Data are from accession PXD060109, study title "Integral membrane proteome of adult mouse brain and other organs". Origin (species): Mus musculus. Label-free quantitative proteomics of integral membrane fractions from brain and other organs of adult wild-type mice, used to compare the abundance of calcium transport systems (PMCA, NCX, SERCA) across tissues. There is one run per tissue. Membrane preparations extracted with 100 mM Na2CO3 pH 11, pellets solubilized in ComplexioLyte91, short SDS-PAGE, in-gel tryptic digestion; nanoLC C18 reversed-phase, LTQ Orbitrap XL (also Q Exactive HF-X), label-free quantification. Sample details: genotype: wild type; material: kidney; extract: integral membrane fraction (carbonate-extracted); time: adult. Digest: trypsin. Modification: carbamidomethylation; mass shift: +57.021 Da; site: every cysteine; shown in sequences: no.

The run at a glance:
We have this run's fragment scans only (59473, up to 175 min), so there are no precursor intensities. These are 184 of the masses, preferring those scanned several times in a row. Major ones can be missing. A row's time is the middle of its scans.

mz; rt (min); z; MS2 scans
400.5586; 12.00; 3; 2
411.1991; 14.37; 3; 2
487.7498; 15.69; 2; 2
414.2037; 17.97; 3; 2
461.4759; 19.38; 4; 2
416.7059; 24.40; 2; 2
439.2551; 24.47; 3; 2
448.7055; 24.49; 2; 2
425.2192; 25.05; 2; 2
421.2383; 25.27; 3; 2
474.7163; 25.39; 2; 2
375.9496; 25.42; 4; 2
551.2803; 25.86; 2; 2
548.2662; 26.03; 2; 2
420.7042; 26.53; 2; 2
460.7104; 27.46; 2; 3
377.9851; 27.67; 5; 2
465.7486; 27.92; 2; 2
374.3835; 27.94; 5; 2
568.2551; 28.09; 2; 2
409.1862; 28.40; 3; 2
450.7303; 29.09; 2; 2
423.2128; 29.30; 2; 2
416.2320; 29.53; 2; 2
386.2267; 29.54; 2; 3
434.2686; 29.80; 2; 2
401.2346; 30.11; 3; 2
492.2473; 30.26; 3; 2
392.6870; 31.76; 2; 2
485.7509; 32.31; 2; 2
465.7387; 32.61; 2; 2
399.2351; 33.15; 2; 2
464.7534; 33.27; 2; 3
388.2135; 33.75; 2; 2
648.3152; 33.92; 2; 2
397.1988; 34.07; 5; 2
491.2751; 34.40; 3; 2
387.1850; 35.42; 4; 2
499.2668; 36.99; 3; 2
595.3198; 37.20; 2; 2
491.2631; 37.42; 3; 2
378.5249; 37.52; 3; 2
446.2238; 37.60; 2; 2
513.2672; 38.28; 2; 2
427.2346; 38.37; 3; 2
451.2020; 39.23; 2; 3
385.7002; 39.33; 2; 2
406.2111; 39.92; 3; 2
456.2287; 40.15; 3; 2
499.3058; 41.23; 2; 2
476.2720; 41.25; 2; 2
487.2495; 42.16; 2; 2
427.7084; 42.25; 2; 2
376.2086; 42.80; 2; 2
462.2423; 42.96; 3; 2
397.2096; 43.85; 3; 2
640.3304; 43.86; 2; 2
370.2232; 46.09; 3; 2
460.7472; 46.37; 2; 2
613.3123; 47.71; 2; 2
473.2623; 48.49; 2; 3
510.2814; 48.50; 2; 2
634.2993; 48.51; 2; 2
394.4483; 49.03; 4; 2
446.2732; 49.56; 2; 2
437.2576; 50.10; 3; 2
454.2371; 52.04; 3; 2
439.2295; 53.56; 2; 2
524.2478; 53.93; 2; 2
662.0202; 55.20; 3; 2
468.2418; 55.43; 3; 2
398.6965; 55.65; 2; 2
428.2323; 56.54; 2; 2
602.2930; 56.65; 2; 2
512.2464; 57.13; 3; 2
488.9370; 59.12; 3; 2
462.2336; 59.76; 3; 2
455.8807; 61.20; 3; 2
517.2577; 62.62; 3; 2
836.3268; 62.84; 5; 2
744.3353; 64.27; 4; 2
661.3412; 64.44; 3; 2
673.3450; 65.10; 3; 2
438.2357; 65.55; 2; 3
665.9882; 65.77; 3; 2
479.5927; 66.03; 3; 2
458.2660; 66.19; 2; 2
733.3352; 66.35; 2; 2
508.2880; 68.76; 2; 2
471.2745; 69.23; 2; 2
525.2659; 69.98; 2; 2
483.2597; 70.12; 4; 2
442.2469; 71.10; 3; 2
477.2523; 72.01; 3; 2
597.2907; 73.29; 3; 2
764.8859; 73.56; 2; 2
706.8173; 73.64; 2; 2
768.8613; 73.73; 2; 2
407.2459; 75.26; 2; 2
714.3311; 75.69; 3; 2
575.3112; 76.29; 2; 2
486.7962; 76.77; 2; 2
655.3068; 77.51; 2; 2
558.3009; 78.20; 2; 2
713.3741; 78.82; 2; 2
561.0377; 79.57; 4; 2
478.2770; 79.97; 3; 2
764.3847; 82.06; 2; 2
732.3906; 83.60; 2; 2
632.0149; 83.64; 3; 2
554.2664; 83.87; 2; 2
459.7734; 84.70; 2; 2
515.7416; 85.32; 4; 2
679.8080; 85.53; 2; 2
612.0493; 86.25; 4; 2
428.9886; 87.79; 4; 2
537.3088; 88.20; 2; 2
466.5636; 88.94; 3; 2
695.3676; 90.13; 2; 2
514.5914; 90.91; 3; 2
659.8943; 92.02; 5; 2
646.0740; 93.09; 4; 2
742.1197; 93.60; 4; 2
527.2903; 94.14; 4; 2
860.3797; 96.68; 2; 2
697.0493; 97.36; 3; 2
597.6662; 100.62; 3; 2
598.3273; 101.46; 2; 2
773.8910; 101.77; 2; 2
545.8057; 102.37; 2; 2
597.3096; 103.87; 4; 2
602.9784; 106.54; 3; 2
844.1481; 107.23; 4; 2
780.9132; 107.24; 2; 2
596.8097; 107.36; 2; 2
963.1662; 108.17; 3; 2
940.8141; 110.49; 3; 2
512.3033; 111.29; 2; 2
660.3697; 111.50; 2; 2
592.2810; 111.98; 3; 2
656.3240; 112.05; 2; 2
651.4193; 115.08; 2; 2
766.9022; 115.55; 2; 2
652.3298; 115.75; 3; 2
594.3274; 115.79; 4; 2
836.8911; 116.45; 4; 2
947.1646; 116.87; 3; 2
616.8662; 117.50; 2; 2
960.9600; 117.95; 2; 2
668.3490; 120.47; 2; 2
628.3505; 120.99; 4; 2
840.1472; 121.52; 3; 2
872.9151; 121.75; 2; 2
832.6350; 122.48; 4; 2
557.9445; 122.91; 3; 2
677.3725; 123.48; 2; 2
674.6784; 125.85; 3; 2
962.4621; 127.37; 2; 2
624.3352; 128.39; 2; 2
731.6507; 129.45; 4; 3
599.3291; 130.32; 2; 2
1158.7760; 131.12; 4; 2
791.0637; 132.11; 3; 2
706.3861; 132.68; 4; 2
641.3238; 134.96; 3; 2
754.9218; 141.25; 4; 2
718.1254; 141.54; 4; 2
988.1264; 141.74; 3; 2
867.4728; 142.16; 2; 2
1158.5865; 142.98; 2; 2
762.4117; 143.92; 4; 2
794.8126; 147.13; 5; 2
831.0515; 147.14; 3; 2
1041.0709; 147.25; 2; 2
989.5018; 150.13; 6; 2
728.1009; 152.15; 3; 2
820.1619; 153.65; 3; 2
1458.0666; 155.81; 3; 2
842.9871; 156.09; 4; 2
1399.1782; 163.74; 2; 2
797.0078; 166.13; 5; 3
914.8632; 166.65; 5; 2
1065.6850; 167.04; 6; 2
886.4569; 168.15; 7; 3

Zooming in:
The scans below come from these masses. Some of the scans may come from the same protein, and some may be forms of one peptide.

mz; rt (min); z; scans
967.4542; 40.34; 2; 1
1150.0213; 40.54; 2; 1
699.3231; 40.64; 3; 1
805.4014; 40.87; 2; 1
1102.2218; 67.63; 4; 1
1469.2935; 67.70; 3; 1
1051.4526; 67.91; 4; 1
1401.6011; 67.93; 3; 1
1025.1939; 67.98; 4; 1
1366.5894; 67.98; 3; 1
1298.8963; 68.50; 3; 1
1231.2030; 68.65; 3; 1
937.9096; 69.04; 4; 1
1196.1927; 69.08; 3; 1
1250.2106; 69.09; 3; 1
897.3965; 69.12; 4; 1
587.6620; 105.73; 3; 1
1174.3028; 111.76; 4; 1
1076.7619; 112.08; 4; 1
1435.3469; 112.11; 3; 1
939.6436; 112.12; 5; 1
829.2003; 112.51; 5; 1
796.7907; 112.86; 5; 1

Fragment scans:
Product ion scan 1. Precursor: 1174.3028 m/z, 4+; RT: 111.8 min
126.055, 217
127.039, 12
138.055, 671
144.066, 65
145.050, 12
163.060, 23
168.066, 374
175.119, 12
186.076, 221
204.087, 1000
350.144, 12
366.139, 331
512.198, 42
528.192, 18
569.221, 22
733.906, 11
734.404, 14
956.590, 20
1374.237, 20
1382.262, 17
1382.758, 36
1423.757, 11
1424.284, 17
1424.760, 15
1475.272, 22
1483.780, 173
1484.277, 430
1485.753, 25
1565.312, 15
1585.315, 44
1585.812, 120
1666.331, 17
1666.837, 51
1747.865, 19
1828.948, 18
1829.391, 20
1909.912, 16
Fragment annotation: none
Proposed peptides: unassigned

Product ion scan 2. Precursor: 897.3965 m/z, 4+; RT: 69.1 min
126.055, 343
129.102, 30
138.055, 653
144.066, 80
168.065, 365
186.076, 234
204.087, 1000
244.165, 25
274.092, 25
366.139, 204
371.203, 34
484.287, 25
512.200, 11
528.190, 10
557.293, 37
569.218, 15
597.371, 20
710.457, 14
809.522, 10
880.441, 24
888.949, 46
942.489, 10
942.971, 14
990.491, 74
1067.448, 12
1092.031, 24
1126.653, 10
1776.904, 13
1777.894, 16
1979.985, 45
Fragment annotation:
| m/z | ion |
|---|---|
| 129.102 | y1-H2O |
| 138.055 | ox HexNAc fragment |
| 144.066 | ox HexNAc fragment |
| 168.065 | ox HexNAc-2H2O |
| 186.076 | ox HexNAc-H2O |
| 204.087 | ox HexNAc |
| 366.139 | ox HexHexNAc |
| 371.203 | y3 |
| 484.287 | y4 |
| 512.200 | ox HexHexNAcFuc |
| 528.190 | ox Hex2HexNAc |
| 597.371 | y5 |
| 710.457 | y6 |
| 809.522 | y7 |
| 888.949 | Y0++ |
| 990.491 | Y1++ |
| 1067.448 | b9 |
| 1092.031 | Y2++ |
| 1126.653 | y10 |
| 1776.904 | Y0 |
| 1777.894 | Y0 13C |
| 1979.985 | Y1 |
Proposed peptides:
1) FTCN(+1809.67)QTTDVIIIHSK 90%
From: Aminopeptidase N (Anpep, P97449)

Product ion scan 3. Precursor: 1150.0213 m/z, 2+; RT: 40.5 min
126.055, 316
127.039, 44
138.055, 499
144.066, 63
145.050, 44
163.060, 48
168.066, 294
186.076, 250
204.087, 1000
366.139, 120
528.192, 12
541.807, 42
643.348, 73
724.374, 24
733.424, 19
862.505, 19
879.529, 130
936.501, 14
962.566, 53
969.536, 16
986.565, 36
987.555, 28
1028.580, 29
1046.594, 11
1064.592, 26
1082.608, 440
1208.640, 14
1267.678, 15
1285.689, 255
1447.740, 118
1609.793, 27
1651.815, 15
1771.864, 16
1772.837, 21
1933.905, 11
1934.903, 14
Fragment annotation: none
Proposed peptides: no peptide assigned

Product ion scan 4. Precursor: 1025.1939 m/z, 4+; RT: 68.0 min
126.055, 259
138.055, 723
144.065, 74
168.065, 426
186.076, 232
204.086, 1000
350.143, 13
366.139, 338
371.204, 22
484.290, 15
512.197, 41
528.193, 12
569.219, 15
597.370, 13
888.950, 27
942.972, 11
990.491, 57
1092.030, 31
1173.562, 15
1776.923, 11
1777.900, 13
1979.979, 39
Fragment annotation:
| m/z | ion |
|---|---|
| 138.055 | ox HexNAc fragment |
| 144.065 | ox HexNAc fragment |
| 168.065 | ox HexNAc-2H2O |
| 186.076 | ox HexNAc-H2O |
| 204.086 | ox HexNAc |
| 366.139 | ox HexHexNAc |
| 371.204 | y3 |
| 484.290 | y4 |
| 512.197 | ox HexHexNAcFuc |
| 528.193 | ox Hex2HexNAc |
| 597.370 | y5 |
| 888.950 | Y0++ |
| 990.491 | Y1++ |
| 1092.030 | Y2++ |
| 1776.923 | Y0 |
| 1979.979 | Y1 |
Proposed peptides:
1) FTCNQTTDVIIIHSK plus an N-glycan near 2321 Da; its composition is open 90%
From: Aminopeptidase N (Anpep, P97449)

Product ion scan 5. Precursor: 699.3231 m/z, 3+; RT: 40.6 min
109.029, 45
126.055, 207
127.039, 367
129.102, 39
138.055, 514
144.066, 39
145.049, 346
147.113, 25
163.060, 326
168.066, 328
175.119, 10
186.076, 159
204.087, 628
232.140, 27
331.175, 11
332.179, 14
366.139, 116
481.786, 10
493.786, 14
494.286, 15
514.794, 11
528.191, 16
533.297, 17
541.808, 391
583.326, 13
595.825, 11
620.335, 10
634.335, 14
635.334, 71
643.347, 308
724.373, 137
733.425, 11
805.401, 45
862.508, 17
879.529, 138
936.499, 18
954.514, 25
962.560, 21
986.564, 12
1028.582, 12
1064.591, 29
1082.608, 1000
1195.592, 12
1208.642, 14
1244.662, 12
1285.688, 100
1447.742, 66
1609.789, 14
Fragment annotation:
| m/z | ion |
|---|---|
| 129.102 | y1-H2O |
| 138.055 | ox HexNAc fragment |
| 144.066 | ox HexNAc fragment |
| 147.113 | y1 |
| 168.066 | ox HexNAc-2H2O |
| 186.076 | ox HexNAc-H2O |
| 204.087 | ox HexNAc |
| 366.139 | ox HexHexNAc |
| 528.191 | ox Hex2HexNAc |
| 541.808 | Y1++ |
| 620.335 | b5 |
| 643.347 | Y2++ |
| 724.373 | Y3++ |
| 733.425 | b6 |
| 805.401 | Y4++ |
| 879.529 | Y0 |
| 1082.608 | Y1 |
| 1285.688 | Y2 |
| 1447.742 | Y3 |
| 1609.789 | Y4 |
Proposed peptides:
1) KLN(+1216.42)YTLK 90%
From: Aminopeptidase N (Anpep, P97449)

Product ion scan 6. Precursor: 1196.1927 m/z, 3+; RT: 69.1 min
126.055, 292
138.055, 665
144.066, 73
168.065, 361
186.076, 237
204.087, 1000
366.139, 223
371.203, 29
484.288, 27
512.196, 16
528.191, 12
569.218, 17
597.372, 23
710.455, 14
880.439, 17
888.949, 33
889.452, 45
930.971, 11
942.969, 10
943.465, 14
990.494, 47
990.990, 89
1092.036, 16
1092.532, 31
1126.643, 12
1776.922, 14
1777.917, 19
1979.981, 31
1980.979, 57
Fragment annotation:
| m/z | ion |
|---|---|
| 138.055 | ox HexNAc fragment |
| 144.066 | ox HexNAc fragment |
| 168.065 | ox HexNAc-2H2O |
| 186.076 | ox HexNAc-H2O |
| 204.087 | ox HexNAc |
| 366.139 | ox HexHexNAc |
| 371.203 | y3 |
| 484.288 | y4 |
| 512.196 | ox HexHexNAcFuc |
| 528.191 | ox Hex2HexNAc |
| 597.372 | y5 |
| 710.455 | y6 |
| 888.949 | Y0++ |
| 889.452 | Y0++ 13C |
| 990.494 | Y1++ |
| 990.990 | Y1++ 13C |
| 1092.036 | Y2++ |
| 1092.532 | Y2++ 13C |
| 1126.643 | y10 |
| 1979.981 | Y1 |
| 1980.979 | Y1 13C |
Proposed peptides:
1) FTCN(+1809.67)QTTDVIIIHSK 90%
From: Aminopeptidase N (Anpep, P97449)

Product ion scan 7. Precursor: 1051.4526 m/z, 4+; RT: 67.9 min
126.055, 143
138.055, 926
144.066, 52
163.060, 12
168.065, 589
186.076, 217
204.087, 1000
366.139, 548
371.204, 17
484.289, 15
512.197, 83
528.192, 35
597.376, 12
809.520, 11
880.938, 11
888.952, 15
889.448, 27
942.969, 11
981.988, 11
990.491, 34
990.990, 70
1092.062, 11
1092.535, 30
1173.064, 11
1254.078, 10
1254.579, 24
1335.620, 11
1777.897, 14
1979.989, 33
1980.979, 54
Fragment annotation:
| m/z | ion |
|---|---|
| 138.055 | ox HexNAc fragment |
| 144.066 | ox HexNAc fragment |
| 168.065 | ox HexNAc-2H2O |
| 186.076 | ox HexNAc-H2O |
| 204.087 | ox HexNAc |
| 366.139 | ox HexHexNAc |
| 371.204 | y3 |
| 484.289 | y4 |
| 512.197 | ox HexHexNAcFuc |
| 528.192 | ox Hex2HexNAc |
| 597.376 | y5 |
| 809.520 | y7 |
| 888.952 | Y0++ |
| 889.448 | Y0++ 13C |
| 990.491 | Y1++ |
| 990.990 | Y1++ 13C |
| 1173.064 | Y3++ |
| 1254.078 | Y4++ |
| 1254.579 | Y4++ 13C |
| 1979.989 | Y1 |
| 1980.979 | Y1 13C |
Proposed peptides:
1) FTCNQTTDVIIIHSK with an N-glycan of about 2426 Da, composition not settled 90%
From: Aminopeptidase N (Anpep, P97449)

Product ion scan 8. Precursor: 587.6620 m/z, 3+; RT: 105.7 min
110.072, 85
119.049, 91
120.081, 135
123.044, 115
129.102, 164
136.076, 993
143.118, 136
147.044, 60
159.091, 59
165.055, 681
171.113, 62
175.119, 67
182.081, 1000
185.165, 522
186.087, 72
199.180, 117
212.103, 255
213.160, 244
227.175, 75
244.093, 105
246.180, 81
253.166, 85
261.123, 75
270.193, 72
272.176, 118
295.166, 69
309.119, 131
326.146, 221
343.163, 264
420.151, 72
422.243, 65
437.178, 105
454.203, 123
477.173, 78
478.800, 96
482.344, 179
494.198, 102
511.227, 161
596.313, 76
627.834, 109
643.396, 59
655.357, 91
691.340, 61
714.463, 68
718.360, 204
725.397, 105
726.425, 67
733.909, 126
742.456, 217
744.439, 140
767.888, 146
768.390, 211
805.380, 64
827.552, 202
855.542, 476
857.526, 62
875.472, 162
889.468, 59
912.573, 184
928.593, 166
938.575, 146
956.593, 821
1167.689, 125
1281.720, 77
Fragment annotation:
| m/z | ion |
|---|---|
| 136.076 | Imm-Y |
| 143.118 | int GL-CO |
| 171.113 | int GL |
| 182.081 | y1 |
| 185.165 | a2 |
| 186.087 | int QG |
| 199.180 | int IL-CO |
| 212.103 | int PN |
| 213.160 | b2 |
| 227.175 | int IL |
| 261.123 | int PY |
| 270.193 | int LR |
| 295.166 | y2 |
| 326.146 | int PNN |
| 454.203 | int PNNQ |
| 478.800 | b8++ |
| 482.344 | b4 |
| 511.227 | int PNNQG |
| 714.463 | a6 |
| 725.397 | b13-NH3++ |
| 733.909 | b13++ |
| 742.456 | b6 |
| 805.380 | y7 |
| 827.552 | a7 |
| 855.542 | b7 |
| 928.593 | a8 |
| 938.575 | b8-H2O |
| 956.593 | b8 |
| 1167.689 | b10 |
| 1281.720 | b11 |
Proposed peptides:
1) VILRPYLTPNNQGLY 99%
From: Aminopeptidase N (Anpep, P97449)

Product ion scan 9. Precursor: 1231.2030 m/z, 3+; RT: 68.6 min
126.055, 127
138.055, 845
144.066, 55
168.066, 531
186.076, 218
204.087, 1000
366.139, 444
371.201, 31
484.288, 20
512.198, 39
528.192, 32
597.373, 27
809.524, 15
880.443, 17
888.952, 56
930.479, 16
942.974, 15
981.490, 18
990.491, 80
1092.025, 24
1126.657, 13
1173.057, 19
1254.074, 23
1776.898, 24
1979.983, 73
Fragment annotation:
| m/z | ion |
|---|---|
| 138.055 | ox HexNAc fragment |
| 144.066 | ox HexNAc fragment |
| 168.066 | ox HexNAc-2H2O |
| 186.076 | ox HexNAc-H2O |
| 204.087 | ox HexNAc |
| 366.139 | ox HexHexNAc |
| 371.201 | y3 |
| 484.288 | y4 |
| 512.198 | ox HexHexNAcFuc |
| 528.192 | ox Hex2HexNAc |
| 597.373 | y5 |
| 809.524 | y7 |
| 888.952 | Y0++ |
| 990.491 | Y1++ |
| 1092.025 | Y2++ |
| 1126.657 | y10 |
| 1173.057 | Y3++ |
| 1254.074 | Y4++ |
| 1776.898 | Y0 |
| 1979.983 | Y1 |
Proposed peptides:
1) FTCNQTTDVIIIHSK plus an N-glycan near 1915 Da; its composition is open 90%
From: Aminopeptidase N (Anpep, P97449)

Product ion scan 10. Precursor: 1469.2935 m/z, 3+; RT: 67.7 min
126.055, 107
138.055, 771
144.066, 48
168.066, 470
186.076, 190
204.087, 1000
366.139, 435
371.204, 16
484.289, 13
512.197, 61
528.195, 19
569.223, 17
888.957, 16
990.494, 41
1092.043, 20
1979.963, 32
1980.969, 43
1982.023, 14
Fragment annotation: none
Proposed peptides: no reliable match

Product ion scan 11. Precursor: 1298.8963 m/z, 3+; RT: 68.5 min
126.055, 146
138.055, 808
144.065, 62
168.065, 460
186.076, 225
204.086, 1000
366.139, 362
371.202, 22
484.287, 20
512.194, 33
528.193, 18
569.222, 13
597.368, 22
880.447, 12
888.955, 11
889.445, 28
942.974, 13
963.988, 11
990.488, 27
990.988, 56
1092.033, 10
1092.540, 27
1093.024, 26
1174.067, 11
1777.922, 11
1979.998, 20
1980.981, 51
Fragment annotation:
| m/z | ion |
|---|---|
| 138.055 | ox HexNAc fragment |
| 144.065 | ox HexNAc fragment |
| 168.065 | ox HexNAc-2H2O |
| 186.076 | ox HexNAc-H2O |
| 204.086 | ox HexNAc |
| 366.139 | ox HexHexNAc |
| 371.202 | y3 |
| 484.287 | y4 |
| 512.194 | ox HexHexNAcFuc |
| 528.193 | ox Hex2HexNAc |
| 597.368 | y5 |
| 888.955 | Y0++ |
| 990.488 | Y1++ |
| 990.988 | Y1++ 13C |
| 1092.033 | Y2++ |
| 1979.998 | Y1 |
Proposed peptides:
1) FTCNQTTDVIIIHSK, glycosylated (about 2118 Da of glycan, composition uncertain) 90%
From: Aminopeptidase N (Anpep, P97449)

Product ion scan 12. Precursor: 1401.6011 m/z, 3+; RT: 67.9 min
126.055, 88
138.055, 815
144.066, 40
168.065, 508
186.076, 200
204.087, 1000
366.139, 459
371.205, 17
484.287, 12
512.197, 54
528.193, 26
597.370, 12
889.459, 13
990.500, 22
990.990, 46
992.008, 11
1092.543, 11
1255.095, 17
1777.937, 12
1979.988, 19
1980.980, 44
Fragment annotation: none
Proposed peptides: no confident match

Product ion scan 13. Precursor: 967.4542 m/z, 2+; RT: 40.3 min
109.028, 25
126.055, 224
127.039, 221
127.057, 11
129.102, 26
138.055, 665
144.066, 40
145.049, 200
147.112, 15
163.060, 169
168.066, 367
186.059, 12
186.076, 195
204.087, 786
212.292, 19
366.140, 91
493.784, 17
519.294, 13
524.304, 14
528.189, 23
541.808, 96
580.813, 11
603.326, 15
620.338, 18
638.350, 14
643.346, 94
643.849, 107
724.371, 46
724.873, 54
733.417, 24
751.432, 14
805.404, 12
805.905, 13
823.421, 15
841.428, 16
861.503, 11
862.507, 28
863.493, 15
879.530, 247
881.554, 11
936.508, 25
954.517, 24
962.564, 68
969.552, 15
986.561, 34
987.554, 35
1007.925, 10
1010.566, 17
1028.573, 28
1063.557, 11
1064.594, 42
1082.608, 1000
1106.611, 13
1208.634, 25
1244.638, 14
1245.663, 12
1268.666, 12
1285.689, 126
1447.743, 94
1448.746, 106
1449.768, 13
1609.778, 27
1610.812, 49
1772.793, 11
Fragment annotation:
| m/z | ion |
|---|---|
| 129.102 | y1-H2O |
| 138.055 | ox HexNAc fragment |
| 144.066 | ox HexNAc fragment |
| 147.112 | y1 |
| 168.066 | ox HexNAc-2H2O |
| 186.076 | ox HexNAc-H2O |
| 204.087 | ox HexNAc |
| 366.140 | ox HexHexNAc |
| 519.294 | b4 |
| 524.304 | y4 |
| 528.189 | ox Hex2HexNAc |
| 541.808 | Y1++ |
| 620.338 | b5 |
| 638.350 | y5 |
| 643.346 | Y2++ |
| 643.849 | Y2++ 13C |
| 724.371 | Y3++ |
| 724.873 | Y3++ 13C |
| 733.417 | b6 |
| 751.432 | y6 |
| 805.404 | Y4++ |
| 805.905 | Y4++ 13C |
| 879.530 | Y0 |
| 1082.608 | Y1 |
| 1285.689 | Y2 |
| 1447.743 | Y3 |
| 1448.746 | Y3 13C |
| 1609.778 | Y4 |
Proposed peptides:
1) KLN(+1054.37)YTLK 90%
From: Aminopeptidase N (Anpep, P97449)

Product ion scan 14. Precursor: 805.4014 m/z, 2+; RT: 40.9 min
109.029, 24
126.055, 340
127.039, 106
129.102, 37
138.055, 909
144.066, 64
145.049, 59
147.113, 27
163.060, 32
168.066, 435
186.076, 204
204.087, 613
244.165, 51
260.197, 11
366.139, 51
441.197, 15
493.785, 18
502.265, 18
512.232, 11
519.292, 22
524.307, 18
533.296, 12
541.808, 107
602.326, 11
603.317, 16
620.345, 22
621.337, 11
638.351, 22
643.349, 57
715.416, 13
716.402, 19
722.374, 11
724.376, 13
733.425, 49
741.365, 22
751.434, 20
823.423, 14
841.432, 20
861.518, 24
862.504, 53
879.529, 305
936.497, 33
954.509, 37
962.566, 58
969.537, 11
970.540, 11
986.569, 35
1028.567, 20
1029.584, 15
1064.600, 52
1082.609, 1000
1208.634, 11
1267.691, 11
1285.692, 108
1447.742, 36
Fragment annotation:
| m/z | ion |
|---|---|
| 129.102 | y1-H2O |
| 138.055 | ox HexNAc fragment |
| 144.066 | ox HexNAc fragment |
| 147.113 | y1 |
| 168.066 | ox HexNAc-2H2O |
| 186.076 | ox HexNAc-H2O |
| 204.087 | ox HexNAc |
| 260.197 | y2 |
| 366.139 | ox HexHexNAc |
| 502.265 | b4-NH3 |
| 519.292 | b4 |
| 524.307 | y4 |
| 541.808 | Y1++ |
| 602.326 | b5-H2O |
| 603.317 | b5-NH3 |
| 620.345 | b5 |
| 638.351 | y5 |
| 643.349 | Y2++ |
| 715.416 | b6-H2O |
| 716.402 | b6-NH3 |
| 724.376 | Y3++ |
| 733.425 | b6 |
| 751.434 | y6 |
| 879.529 | Y0 |
| 1082.609 | Y1 |
| 1285.692 | Y2 |
| 1447.742 | Y3 |
Proposed peptides:
1) KLN(+730.26)YTLK 90%
From: Aminopeptidase N (Anpep, P97449)

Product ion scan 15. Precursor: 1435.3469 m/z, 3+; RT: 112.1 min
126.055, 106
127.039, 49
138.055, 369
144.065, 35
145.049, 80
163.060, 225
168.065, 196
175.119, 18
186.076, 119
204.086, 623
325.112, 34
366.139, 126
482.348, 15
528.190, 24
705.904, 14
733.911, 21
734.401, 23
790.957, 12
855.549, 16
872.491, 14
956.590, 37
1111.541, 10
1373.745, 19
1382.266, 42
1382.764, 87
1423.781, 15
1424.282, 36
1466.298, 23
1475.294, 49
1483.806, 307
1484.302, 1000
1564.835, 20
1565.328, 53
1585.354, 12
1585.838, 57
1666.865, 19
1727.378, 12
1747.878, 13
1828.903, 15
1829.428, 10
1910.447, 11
Fragment annotation:
| m/z | ion |
|---|---|
| 138.055 | ox HexNAc fragment |
| 144.065 | ox HexNAc fragment |
| 168.065 | ox HexNAc-2H2O |
| 175.119 | y1 |
| 186.076 | ox HexNAc-H2O |
| 204.086 | ox HexNAc |
| 366.139 | ox HexHexNAc |
| 482.348 | b4 |
| 528.190 | ox Hex2HexNAc |
| 733.911 | b13++ |
| 855.549 | b7 |
| 956.590 | b8 |
| 1382.266 | Y0++ |
| 1382.764 | Y0++ 13C |
| 1483.806 | Y1++ |
| 1484.302 | Y1++ 13C |
| 1585.354 | Y2++ |
Proposed peptides:
1) VILRPYLTPNNQGLYIFQGN(+1540.53)STVR 90%
From: Aminopeptidase N (Anpep, P97449)

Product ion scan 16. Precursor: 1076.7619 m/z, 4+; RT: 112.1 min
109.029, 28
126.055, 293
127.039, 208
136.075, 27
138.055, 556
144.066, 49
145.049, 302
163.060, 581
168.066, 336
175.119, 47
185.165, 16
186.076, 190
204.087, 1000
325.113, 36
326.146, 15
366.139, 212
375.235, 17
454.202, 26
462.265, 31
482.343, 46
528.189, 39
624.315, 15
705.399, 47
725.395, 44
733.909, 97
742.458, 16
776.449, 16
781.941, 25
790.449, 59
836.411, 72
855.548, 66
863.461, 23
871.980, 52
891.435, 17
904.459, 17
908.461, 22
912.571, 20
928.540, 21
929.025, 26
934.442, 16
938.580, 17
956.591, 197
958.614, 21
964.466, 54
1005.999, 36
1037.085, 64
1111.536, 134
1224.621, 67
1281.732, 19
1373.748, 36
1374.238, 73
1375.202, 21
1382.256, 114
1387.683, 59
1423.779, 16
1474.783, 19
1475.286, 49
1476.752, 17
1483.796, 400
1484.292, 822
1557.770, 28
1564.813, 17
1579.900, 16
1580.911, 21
Fragment annotation:
| m/z | ion |
|---|---|
| 136.075 | Imm-Y |
| 138.055 | ox HexNAc fragment |
| 144.066 | ox HexNAc fragment |
| 168.066 | ox HexNAc-2H2O |
| 175.119 | y1 |
| 185.165 | a2 |
| 186.076 | ox HexNAc-H2O |
| 204.087 | ox HexNAc |
| 326.146 | int PNN |
| 366.139 | ox HexHexNAc |
| 375.235 | y3 |
| 454.202 | int PNNQ |
| 462.265 | y4 |
| 482.343 | b4 |
| 528.189 | ox Hex2HexNAc |
| 624.315 | int PNNQGL |
| 705.399 | b12++ |
| 725.395 | b13-NH3++ |
| 733.909 | b13++ |
| 742.458 | b6 |
| 781.941 | b14-NH3++ |
| 790.449 | b14++ |
| 855.548 | b7 |
| 863.461 | b15-NH3++ |
| 871.980 | b15++ |
| 891.435 | y8-NH3 |
| 904.459 | y16++ |
| 908.461 | y8 |
| 928.540 | b16++ |
| 938.580 | b8-H2O |
| 956.591 | b8 |
| 1281.732 | b11 |
| 1382.256 | Y0++ |
| 1483.796 | Y1++ |
| 1484.292 | Y1++ 13C |
| 1579.900 | b14 |
| 1580.911 | b14 13C |
Proposed peptides:
1) VILRPYLTPNNQGLYIFQGN(+1540.53)STVR 90%
From: Aminopeptidase N (Anpep, P97449)

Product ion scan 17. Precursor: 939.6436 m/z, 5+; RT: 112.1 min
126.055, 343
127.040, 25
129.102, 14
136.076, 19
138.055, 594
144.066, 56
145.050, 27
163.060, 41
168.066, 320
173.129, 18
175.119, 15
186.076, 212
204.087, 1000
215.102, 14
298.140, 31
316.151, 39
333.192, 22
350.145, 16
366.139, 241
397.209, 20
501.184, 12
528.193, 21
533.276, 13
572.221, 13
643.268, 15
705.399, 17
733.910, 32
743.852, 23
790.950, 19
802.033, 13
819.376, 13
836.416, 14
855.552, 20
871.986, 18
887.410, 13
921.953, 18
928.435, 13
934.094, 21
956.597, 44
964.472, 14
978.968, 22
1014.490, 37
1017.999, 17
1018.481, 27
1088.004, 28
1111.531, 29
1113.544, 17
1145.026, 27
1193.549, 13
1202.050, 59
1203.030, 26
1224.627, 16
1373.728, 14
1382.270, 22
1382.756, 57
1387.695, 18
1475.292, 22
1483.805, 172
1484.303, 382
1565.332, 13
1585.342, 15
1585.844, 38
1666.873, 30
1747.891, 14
Fragment annotation:
| m/z | ion |
|---|---|
| 136.076 | Imm-Y |
| 138.055 | ox HexNAc fragment |
| 144.066 | ox HexNAc fragment |
| 168.066 | ox HexNAc-2H2O |
| 175.119 | y1 |
| 186.076 | ox HexNAc-H2O |
| 204.087 | ox HexNAc |
| 366.139 | ox HexHexNAc |
| 528.193 | ox Hex2HexNAc |
| 705.399 | b12++ |
| 733.910 | b13++ |
| 855.552 | b7 |
| 871.986 | b15++ |
| 956.597 | b8 |
| 1483.805 | Y1++ |
| 1484.303 | Y1++ 13C |
| 1585.342 | Y2++ |
| 1585.844 | Y2++ 13C |
Proposed peptides:
1) VILRPYLTPNNQGLYIFQGNSTVR, glycosylated (about 1931 Da of glycan, composition uncertain) 90%
From: Aminopeptidase N (Anpep, P97449)

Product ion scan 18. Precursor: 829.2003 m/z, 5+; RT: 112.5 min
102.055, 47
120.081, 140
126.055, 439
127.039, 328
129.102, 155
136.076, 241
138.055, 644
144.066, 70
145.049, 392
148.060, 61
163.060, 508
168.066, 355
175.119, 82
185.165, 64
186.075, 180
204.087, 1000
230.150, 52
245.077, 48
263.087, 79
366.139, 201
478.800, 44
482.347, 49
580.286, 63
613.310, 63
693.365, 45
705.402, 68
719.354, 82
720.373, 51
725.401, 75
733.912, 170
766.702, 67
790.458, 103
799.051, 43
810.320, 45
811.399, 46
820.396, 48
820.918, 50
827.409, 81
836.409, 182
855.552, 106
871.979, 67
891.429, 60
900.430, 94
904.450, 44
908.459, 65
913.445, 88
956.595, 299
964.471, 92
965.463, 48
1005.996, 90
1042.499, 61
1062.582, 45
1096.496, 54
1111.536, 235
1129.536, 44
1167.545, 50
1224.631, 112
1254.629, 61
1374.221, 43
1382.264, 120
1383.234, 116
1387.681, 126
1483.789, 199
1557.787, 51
Fragment annotation:
| m/z | ion |
|---|---|
| 120.081 | Imm-F |
| 136.076 | Imm-Y |
| 138.055 | ox HexNAc fragment |
| 144.066 | ox HexNAc fragment |
| 168.066 | ox HexNAc-2H2O |
| 175.119 | y1 |
| 185.165 | a2 |
| 186.075 | ox HexNAc-H2O |
| 204.087 | ox HexNAc |
| 366.139 | ox HexHexNAc |
| 478.800 | b8++ |
| 482.347 | b4 |
| 705.402 | b12++ |
| 725.401 | b13-NH3++ |
| 733.912 | b13++ |
| 790.458 | b14++ |
| 855.552 | b7 |
| 871.979 | b15++ |
| 891.429 | y8-NH3 |
| 904.450 | y16++ |
| 908.459 | y8 |
| 956.595 | b8 |
| 1382.264 | Y0++ |
| 1483.789 | Y1++ |
Proposed peptides:
1) VILRPYLTPNNQGLYIFQGN(+1378.48)STVR 90%
From: Aminopeptidase N (Anpep, P97449)

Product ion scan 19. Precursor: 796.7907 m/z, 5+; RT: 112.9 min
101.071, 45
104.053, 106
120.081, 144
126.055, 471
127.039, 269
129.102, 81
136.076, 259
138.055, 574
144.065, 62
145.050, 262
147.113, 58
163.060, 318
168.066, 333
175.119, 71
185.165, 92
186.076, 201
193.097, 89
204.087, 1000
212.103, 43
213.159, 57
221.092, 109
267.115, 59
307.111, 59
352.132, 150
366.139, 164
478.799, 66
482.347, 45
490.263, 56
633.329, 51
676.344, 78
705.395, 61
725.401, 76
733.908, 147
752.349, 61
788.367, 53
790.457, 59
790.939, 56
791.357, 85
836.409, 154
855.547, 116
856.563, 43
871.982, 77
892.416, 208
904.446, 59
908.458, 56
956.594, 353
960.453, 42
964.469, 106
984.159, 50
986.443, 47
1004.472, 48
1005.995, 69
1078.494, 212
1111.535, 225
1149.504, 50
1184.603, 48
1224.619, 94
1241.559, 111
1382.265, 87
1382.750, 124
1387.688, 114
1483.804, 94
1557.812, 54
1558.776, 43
Fragment annotation:
| m/z | ion |
|---|---|
| 101.071 | Imm-Q |
| 120.081 | Imm-F |
| 136.076 | Imm-Y |
| 138.055 | ox HexNAc fragment |
| 144.065 | ox HexNAc fragment |
| 168.066 | ox HexNAc-2H2O |
| 175.119 | y1 |
| 185.165 | a2 |
| 186.076 | ox HexNAc-H2O |
| 204.087 | ox HexNAc |
| 212.103 | int PN |
| 213.159 | b2 |
| 366.139 | ox HexHexNAc |
| 478.799 | b8++ |
| 482.347 | b4 |
| 633.329 | y6 |
| 705.395 | b12++ |
| 725.401 | b13-NH3++ |
| 733.908 | b13++ |
| 790.457 | b14++ |
| 855.547 | b7 |
| 871.982 | b15++ |
| 904.446 | y16++ |
| 908.458 | y8 |
| 956.594 | b8 |
| 1184.603 | y10 |
| 1382.265 | Y0++ |
| 1483.804 | Y1++ |
Proposed peptides:
1) VILRPYLTPNNQGLYIFQGN(+1216.42)STVR 90%
From: Aminopeptidase N (Anpep, P97449)

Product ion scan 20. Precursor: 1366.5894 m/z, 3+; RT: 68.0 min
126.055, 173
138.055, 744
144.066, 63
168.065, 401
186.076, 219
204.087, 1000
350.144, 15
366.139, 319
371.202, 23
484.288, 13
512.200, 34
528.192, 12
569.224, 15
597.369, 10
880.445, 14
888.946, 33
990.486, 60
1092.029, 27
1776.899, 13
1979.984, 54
Fragment annotation:
| m/z | ion |
|---|---|
| 138.055 | ox HexNAc fragment |
| 144.066 | ox HexNAc fragment |
| 168.065 | ox HexNAc-2H2O |
| 186.076 | ox HexNAc-H2O |
| 204.087 | ox HexNAc |
| 366.139 | ox HexHexNAc |
| 371.202 | y3 |
| 484.288 | y4 |
| 512.200 | ox HexHexNAcFuc |
| 528.192 | ox Hex2HexNAc |
| 597.369 | y5 |
| 888.946 | Y0++ |
| 990.486 | Y1++ |
| 1092.029 | Y2++ |
| 1776.899 | Y0 |
| 1979.984 | Y1 |
Proposed peptides:
1) FTCNQTTDVIIIHSK plus an N-glycan near 2321 Da; its composition is open 90%
From: Aminopeptidase N (Anpep, P97449)

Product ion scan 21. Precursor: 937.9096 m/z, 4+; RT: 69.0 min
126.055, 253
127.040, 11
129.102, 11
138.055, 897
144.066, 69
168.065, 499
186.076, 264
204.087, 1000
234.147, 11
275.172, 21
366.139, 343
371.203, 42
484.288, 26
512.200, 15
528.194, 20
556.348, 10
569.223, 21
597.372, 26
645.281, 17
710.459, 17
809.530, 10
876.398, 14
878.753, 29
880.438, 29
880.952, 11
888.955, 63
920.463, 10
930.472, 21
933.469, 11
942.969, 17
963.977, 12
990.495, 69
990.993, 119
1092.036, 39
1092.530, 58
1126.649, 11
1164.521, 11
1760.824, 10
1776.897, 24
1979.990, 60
Fragment annotation:
| m/z | ion |
|---|---|
| 129.102 | y1-H2O |
| 138.055 | ox HexNAc fragment |
| 144.066 | ox HexNAc fragment |
| 168.065 | ox HexNAc-2H2O |
| 186.076 | ox HexNAc-H2O |
| 204.087 | ox HexNAc |
| 234.147 | y2 |
| 366.139 | ox HexHexNAc |
| 371.203 | y3 |
| 484.288 | y4 |
| 512.200 | ox HexHexNAcFuc |
| 528.194 | ox Hex2HexNAc |
| 597.372 | y5 |
| 710.459 | y6 |
| 809.530 | y7 |
| 888.955 | Y0++ |
| 990.495 | Y1++ |
| 990.993 | Y1++ 13C |
| 1092.036 | Y2++ |
| 1092.530 | Y2++ 13C |
| 1126.649 | y10 |
| 1776.897 | Y0 |
| 1979.990 | Y1 |
Proposed peptides:
1) FTCN(+1971.72)QTTDVIIIHSK 90%
From: Aminopeptidase N (Anpep, P97449)

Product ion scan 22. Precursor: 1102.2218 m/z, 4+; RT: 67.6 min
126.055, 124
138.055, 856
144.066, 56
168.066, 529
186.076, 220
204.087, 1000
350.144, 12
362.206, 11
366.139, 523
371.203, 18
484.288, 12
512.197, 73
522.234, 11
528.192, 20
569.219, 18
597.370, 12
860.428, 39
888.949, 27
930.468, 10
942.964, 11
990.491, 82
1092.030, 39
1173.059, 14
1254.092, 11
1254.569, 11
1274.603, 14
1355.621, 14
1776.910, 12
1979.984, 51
Fragment annotation:
| m/z | ion |
|---|---|
| 138.055 | ox HexNAc fragment |
| 144.066 | ox HexNAc fragment |
| 168.066 | ox HexNAc-2H2O |
| 186.076 | ox HexNAc-H2O |
| 204.087 | ox HexNAc |
| 366.139 | ox HexHexNAc |
| 371.203 | y3 |
| 484.288 | y4 |
| 512.197 | ox HexHexNAcFuc |
| 528.192 | ox Hex2HexNAc |
| 597.370 | y5 |
| 888.949 | Y0++ |
| 990.491 | Y1++ |
| 1092.030 | Y2++ |
| 1173.059 | Y3++ |
| 1254.092 | Y4++ |
| 1776.910 | Y0 |
| 1979.984 | Y1 |
Proposed peptides:
1) FTCNQTTDVIIIHSK plus an N-glycan near 2629 Da; its composition is open 90%
From: Aminopeptidase N (Anpep, P97449)

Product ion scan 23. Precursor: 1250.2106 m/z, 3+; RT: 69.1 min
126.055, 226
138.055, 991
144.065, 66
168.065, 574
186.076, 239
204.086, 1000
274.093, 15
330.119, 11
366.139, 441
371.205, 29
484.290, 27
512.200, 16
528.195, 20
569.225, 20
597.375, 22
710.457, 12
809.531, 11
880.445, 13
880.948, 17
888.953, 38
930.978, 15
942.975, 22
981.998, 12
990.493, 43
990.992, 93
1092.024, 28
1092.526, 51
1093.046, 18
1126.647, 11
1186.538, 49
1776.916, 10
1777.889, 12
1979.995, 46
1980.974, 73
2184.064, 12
Fragment annotation:
| m/z | ion |
|---|---|
| 138.055 | ox HexNAc fragment |
| 144.065 | ox HexNAc fragment |
| 168.065 | ox HexNAc-2H2O |
| 186.076 | ox HexNAc-H2O |
| 204.086 | ox HexNAc |
| 366.139 | ox HexHexNAc |
| 371.205 | y3 |
| 484.290 | y4 |
| 512.200 | ox HexHexNAcFuc |
| 528.195 | ox Hex2HexNAc |
| 597.375 | y5 |
| 710.457 | y6 |
| 809.531 | y7 |
| 888.953 | Y0++ |
| 990.493 | Y1++ |
| 990.992 | Y1++ 13C |
| 1092.024 | Y2++ |
| 1092.526 | Y2++ 13C |
| 1126.647 | y10 |
| 1776.916 | Y0 |
| 1979.995 | Y1 |
Proposed peptides:
1) FTCN(+1971.72)QTTDVIIIHSK 90%
From: Aminopeptidase N (Anpep, P97449)

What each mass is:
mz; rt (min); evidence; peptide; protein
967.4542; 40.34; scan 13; KLN(+1054.37)YTLK; Anpep
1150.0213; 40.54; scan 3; unlabelled; -
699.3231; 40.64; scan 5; KLN(+1216.42)YTLK; Anpep
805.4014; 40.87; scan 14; KLN(+730.26)YTLK; Anpep
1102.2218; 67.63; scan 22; FTCNQTTDVIIIHSK plus an N-glycan near 2629 Da; its composition is open; Anpep
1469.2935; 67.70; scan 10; unlabelled; -
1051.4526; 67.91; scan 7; FTCNQTTDVIIIHSK, glycosylated (about 2426 Da of glycan, composition uncertain); Anpep
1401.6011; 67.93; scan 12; unlabelled; -
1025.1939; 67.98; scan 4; FTCNQTTDVIIIHSK carrying about 2321 Da of N-glycan of unsettled composition; Anpep
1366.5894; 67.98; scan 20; FTCNQTTDVIIIHSK with an N-glycan of about 2321 Da, composition not settled; Anpep
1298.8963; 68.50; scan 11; FTCNQTTDVIIIHSK plus an N-glycan near 2118 Da; its composition is open; Anpep
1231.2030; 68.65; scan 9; FTCNQTTDVIIIHSK with an N-glycan of about 1915 Da, composition not settled; Anpep
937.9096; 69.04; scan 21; FTCN(+1971.72)QTTDVIIIHSK; Anpep
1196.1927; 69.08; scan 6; FTCN(+1809.67)QTTDVIIIHSK; Anpep
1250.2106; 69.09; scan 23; FTCN(+1971.72)QTTDVIIIHSK; Anpep
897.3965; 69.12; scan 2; FTCN(+1809.67)QTTDVIIIHSK; Anpep
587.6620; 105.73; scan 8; VILRPYLTPNNQGLY; Anpep
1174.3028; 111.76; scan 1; unlabelled; -
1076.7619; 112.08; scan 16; VILRPYLTPNNQGLYIFQGN(+1540.53)STVR; Anpep
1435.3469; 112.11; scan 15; VILRPYLTPNNQGLYIFQGN(+1540.53)STVR; Anpep
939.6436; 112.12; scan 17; VILRPYLTPNNQGLYIFQGNSTVR carrying about 1931 Da of N-glycan of unsettled composition; Anpep
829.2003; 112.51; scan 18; VILRPYLTPNNQGLYIFQGN(+1378.48)STVR; Anpep
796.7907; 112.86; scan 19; VILRPYLTPNNQGLYIFQGN(+1216.42)STVR; Anpep

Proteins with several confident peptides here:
- Scans 2, 4, 5, 6, 7, 8, 9, 11, 13, 14, 15, 16, 17, 18, 19, 20, 21, 22 and 23: 4 peptides of Aminopeptidase N (Anpep, P97449). These scans cover residues 87-132 of its 966 residues.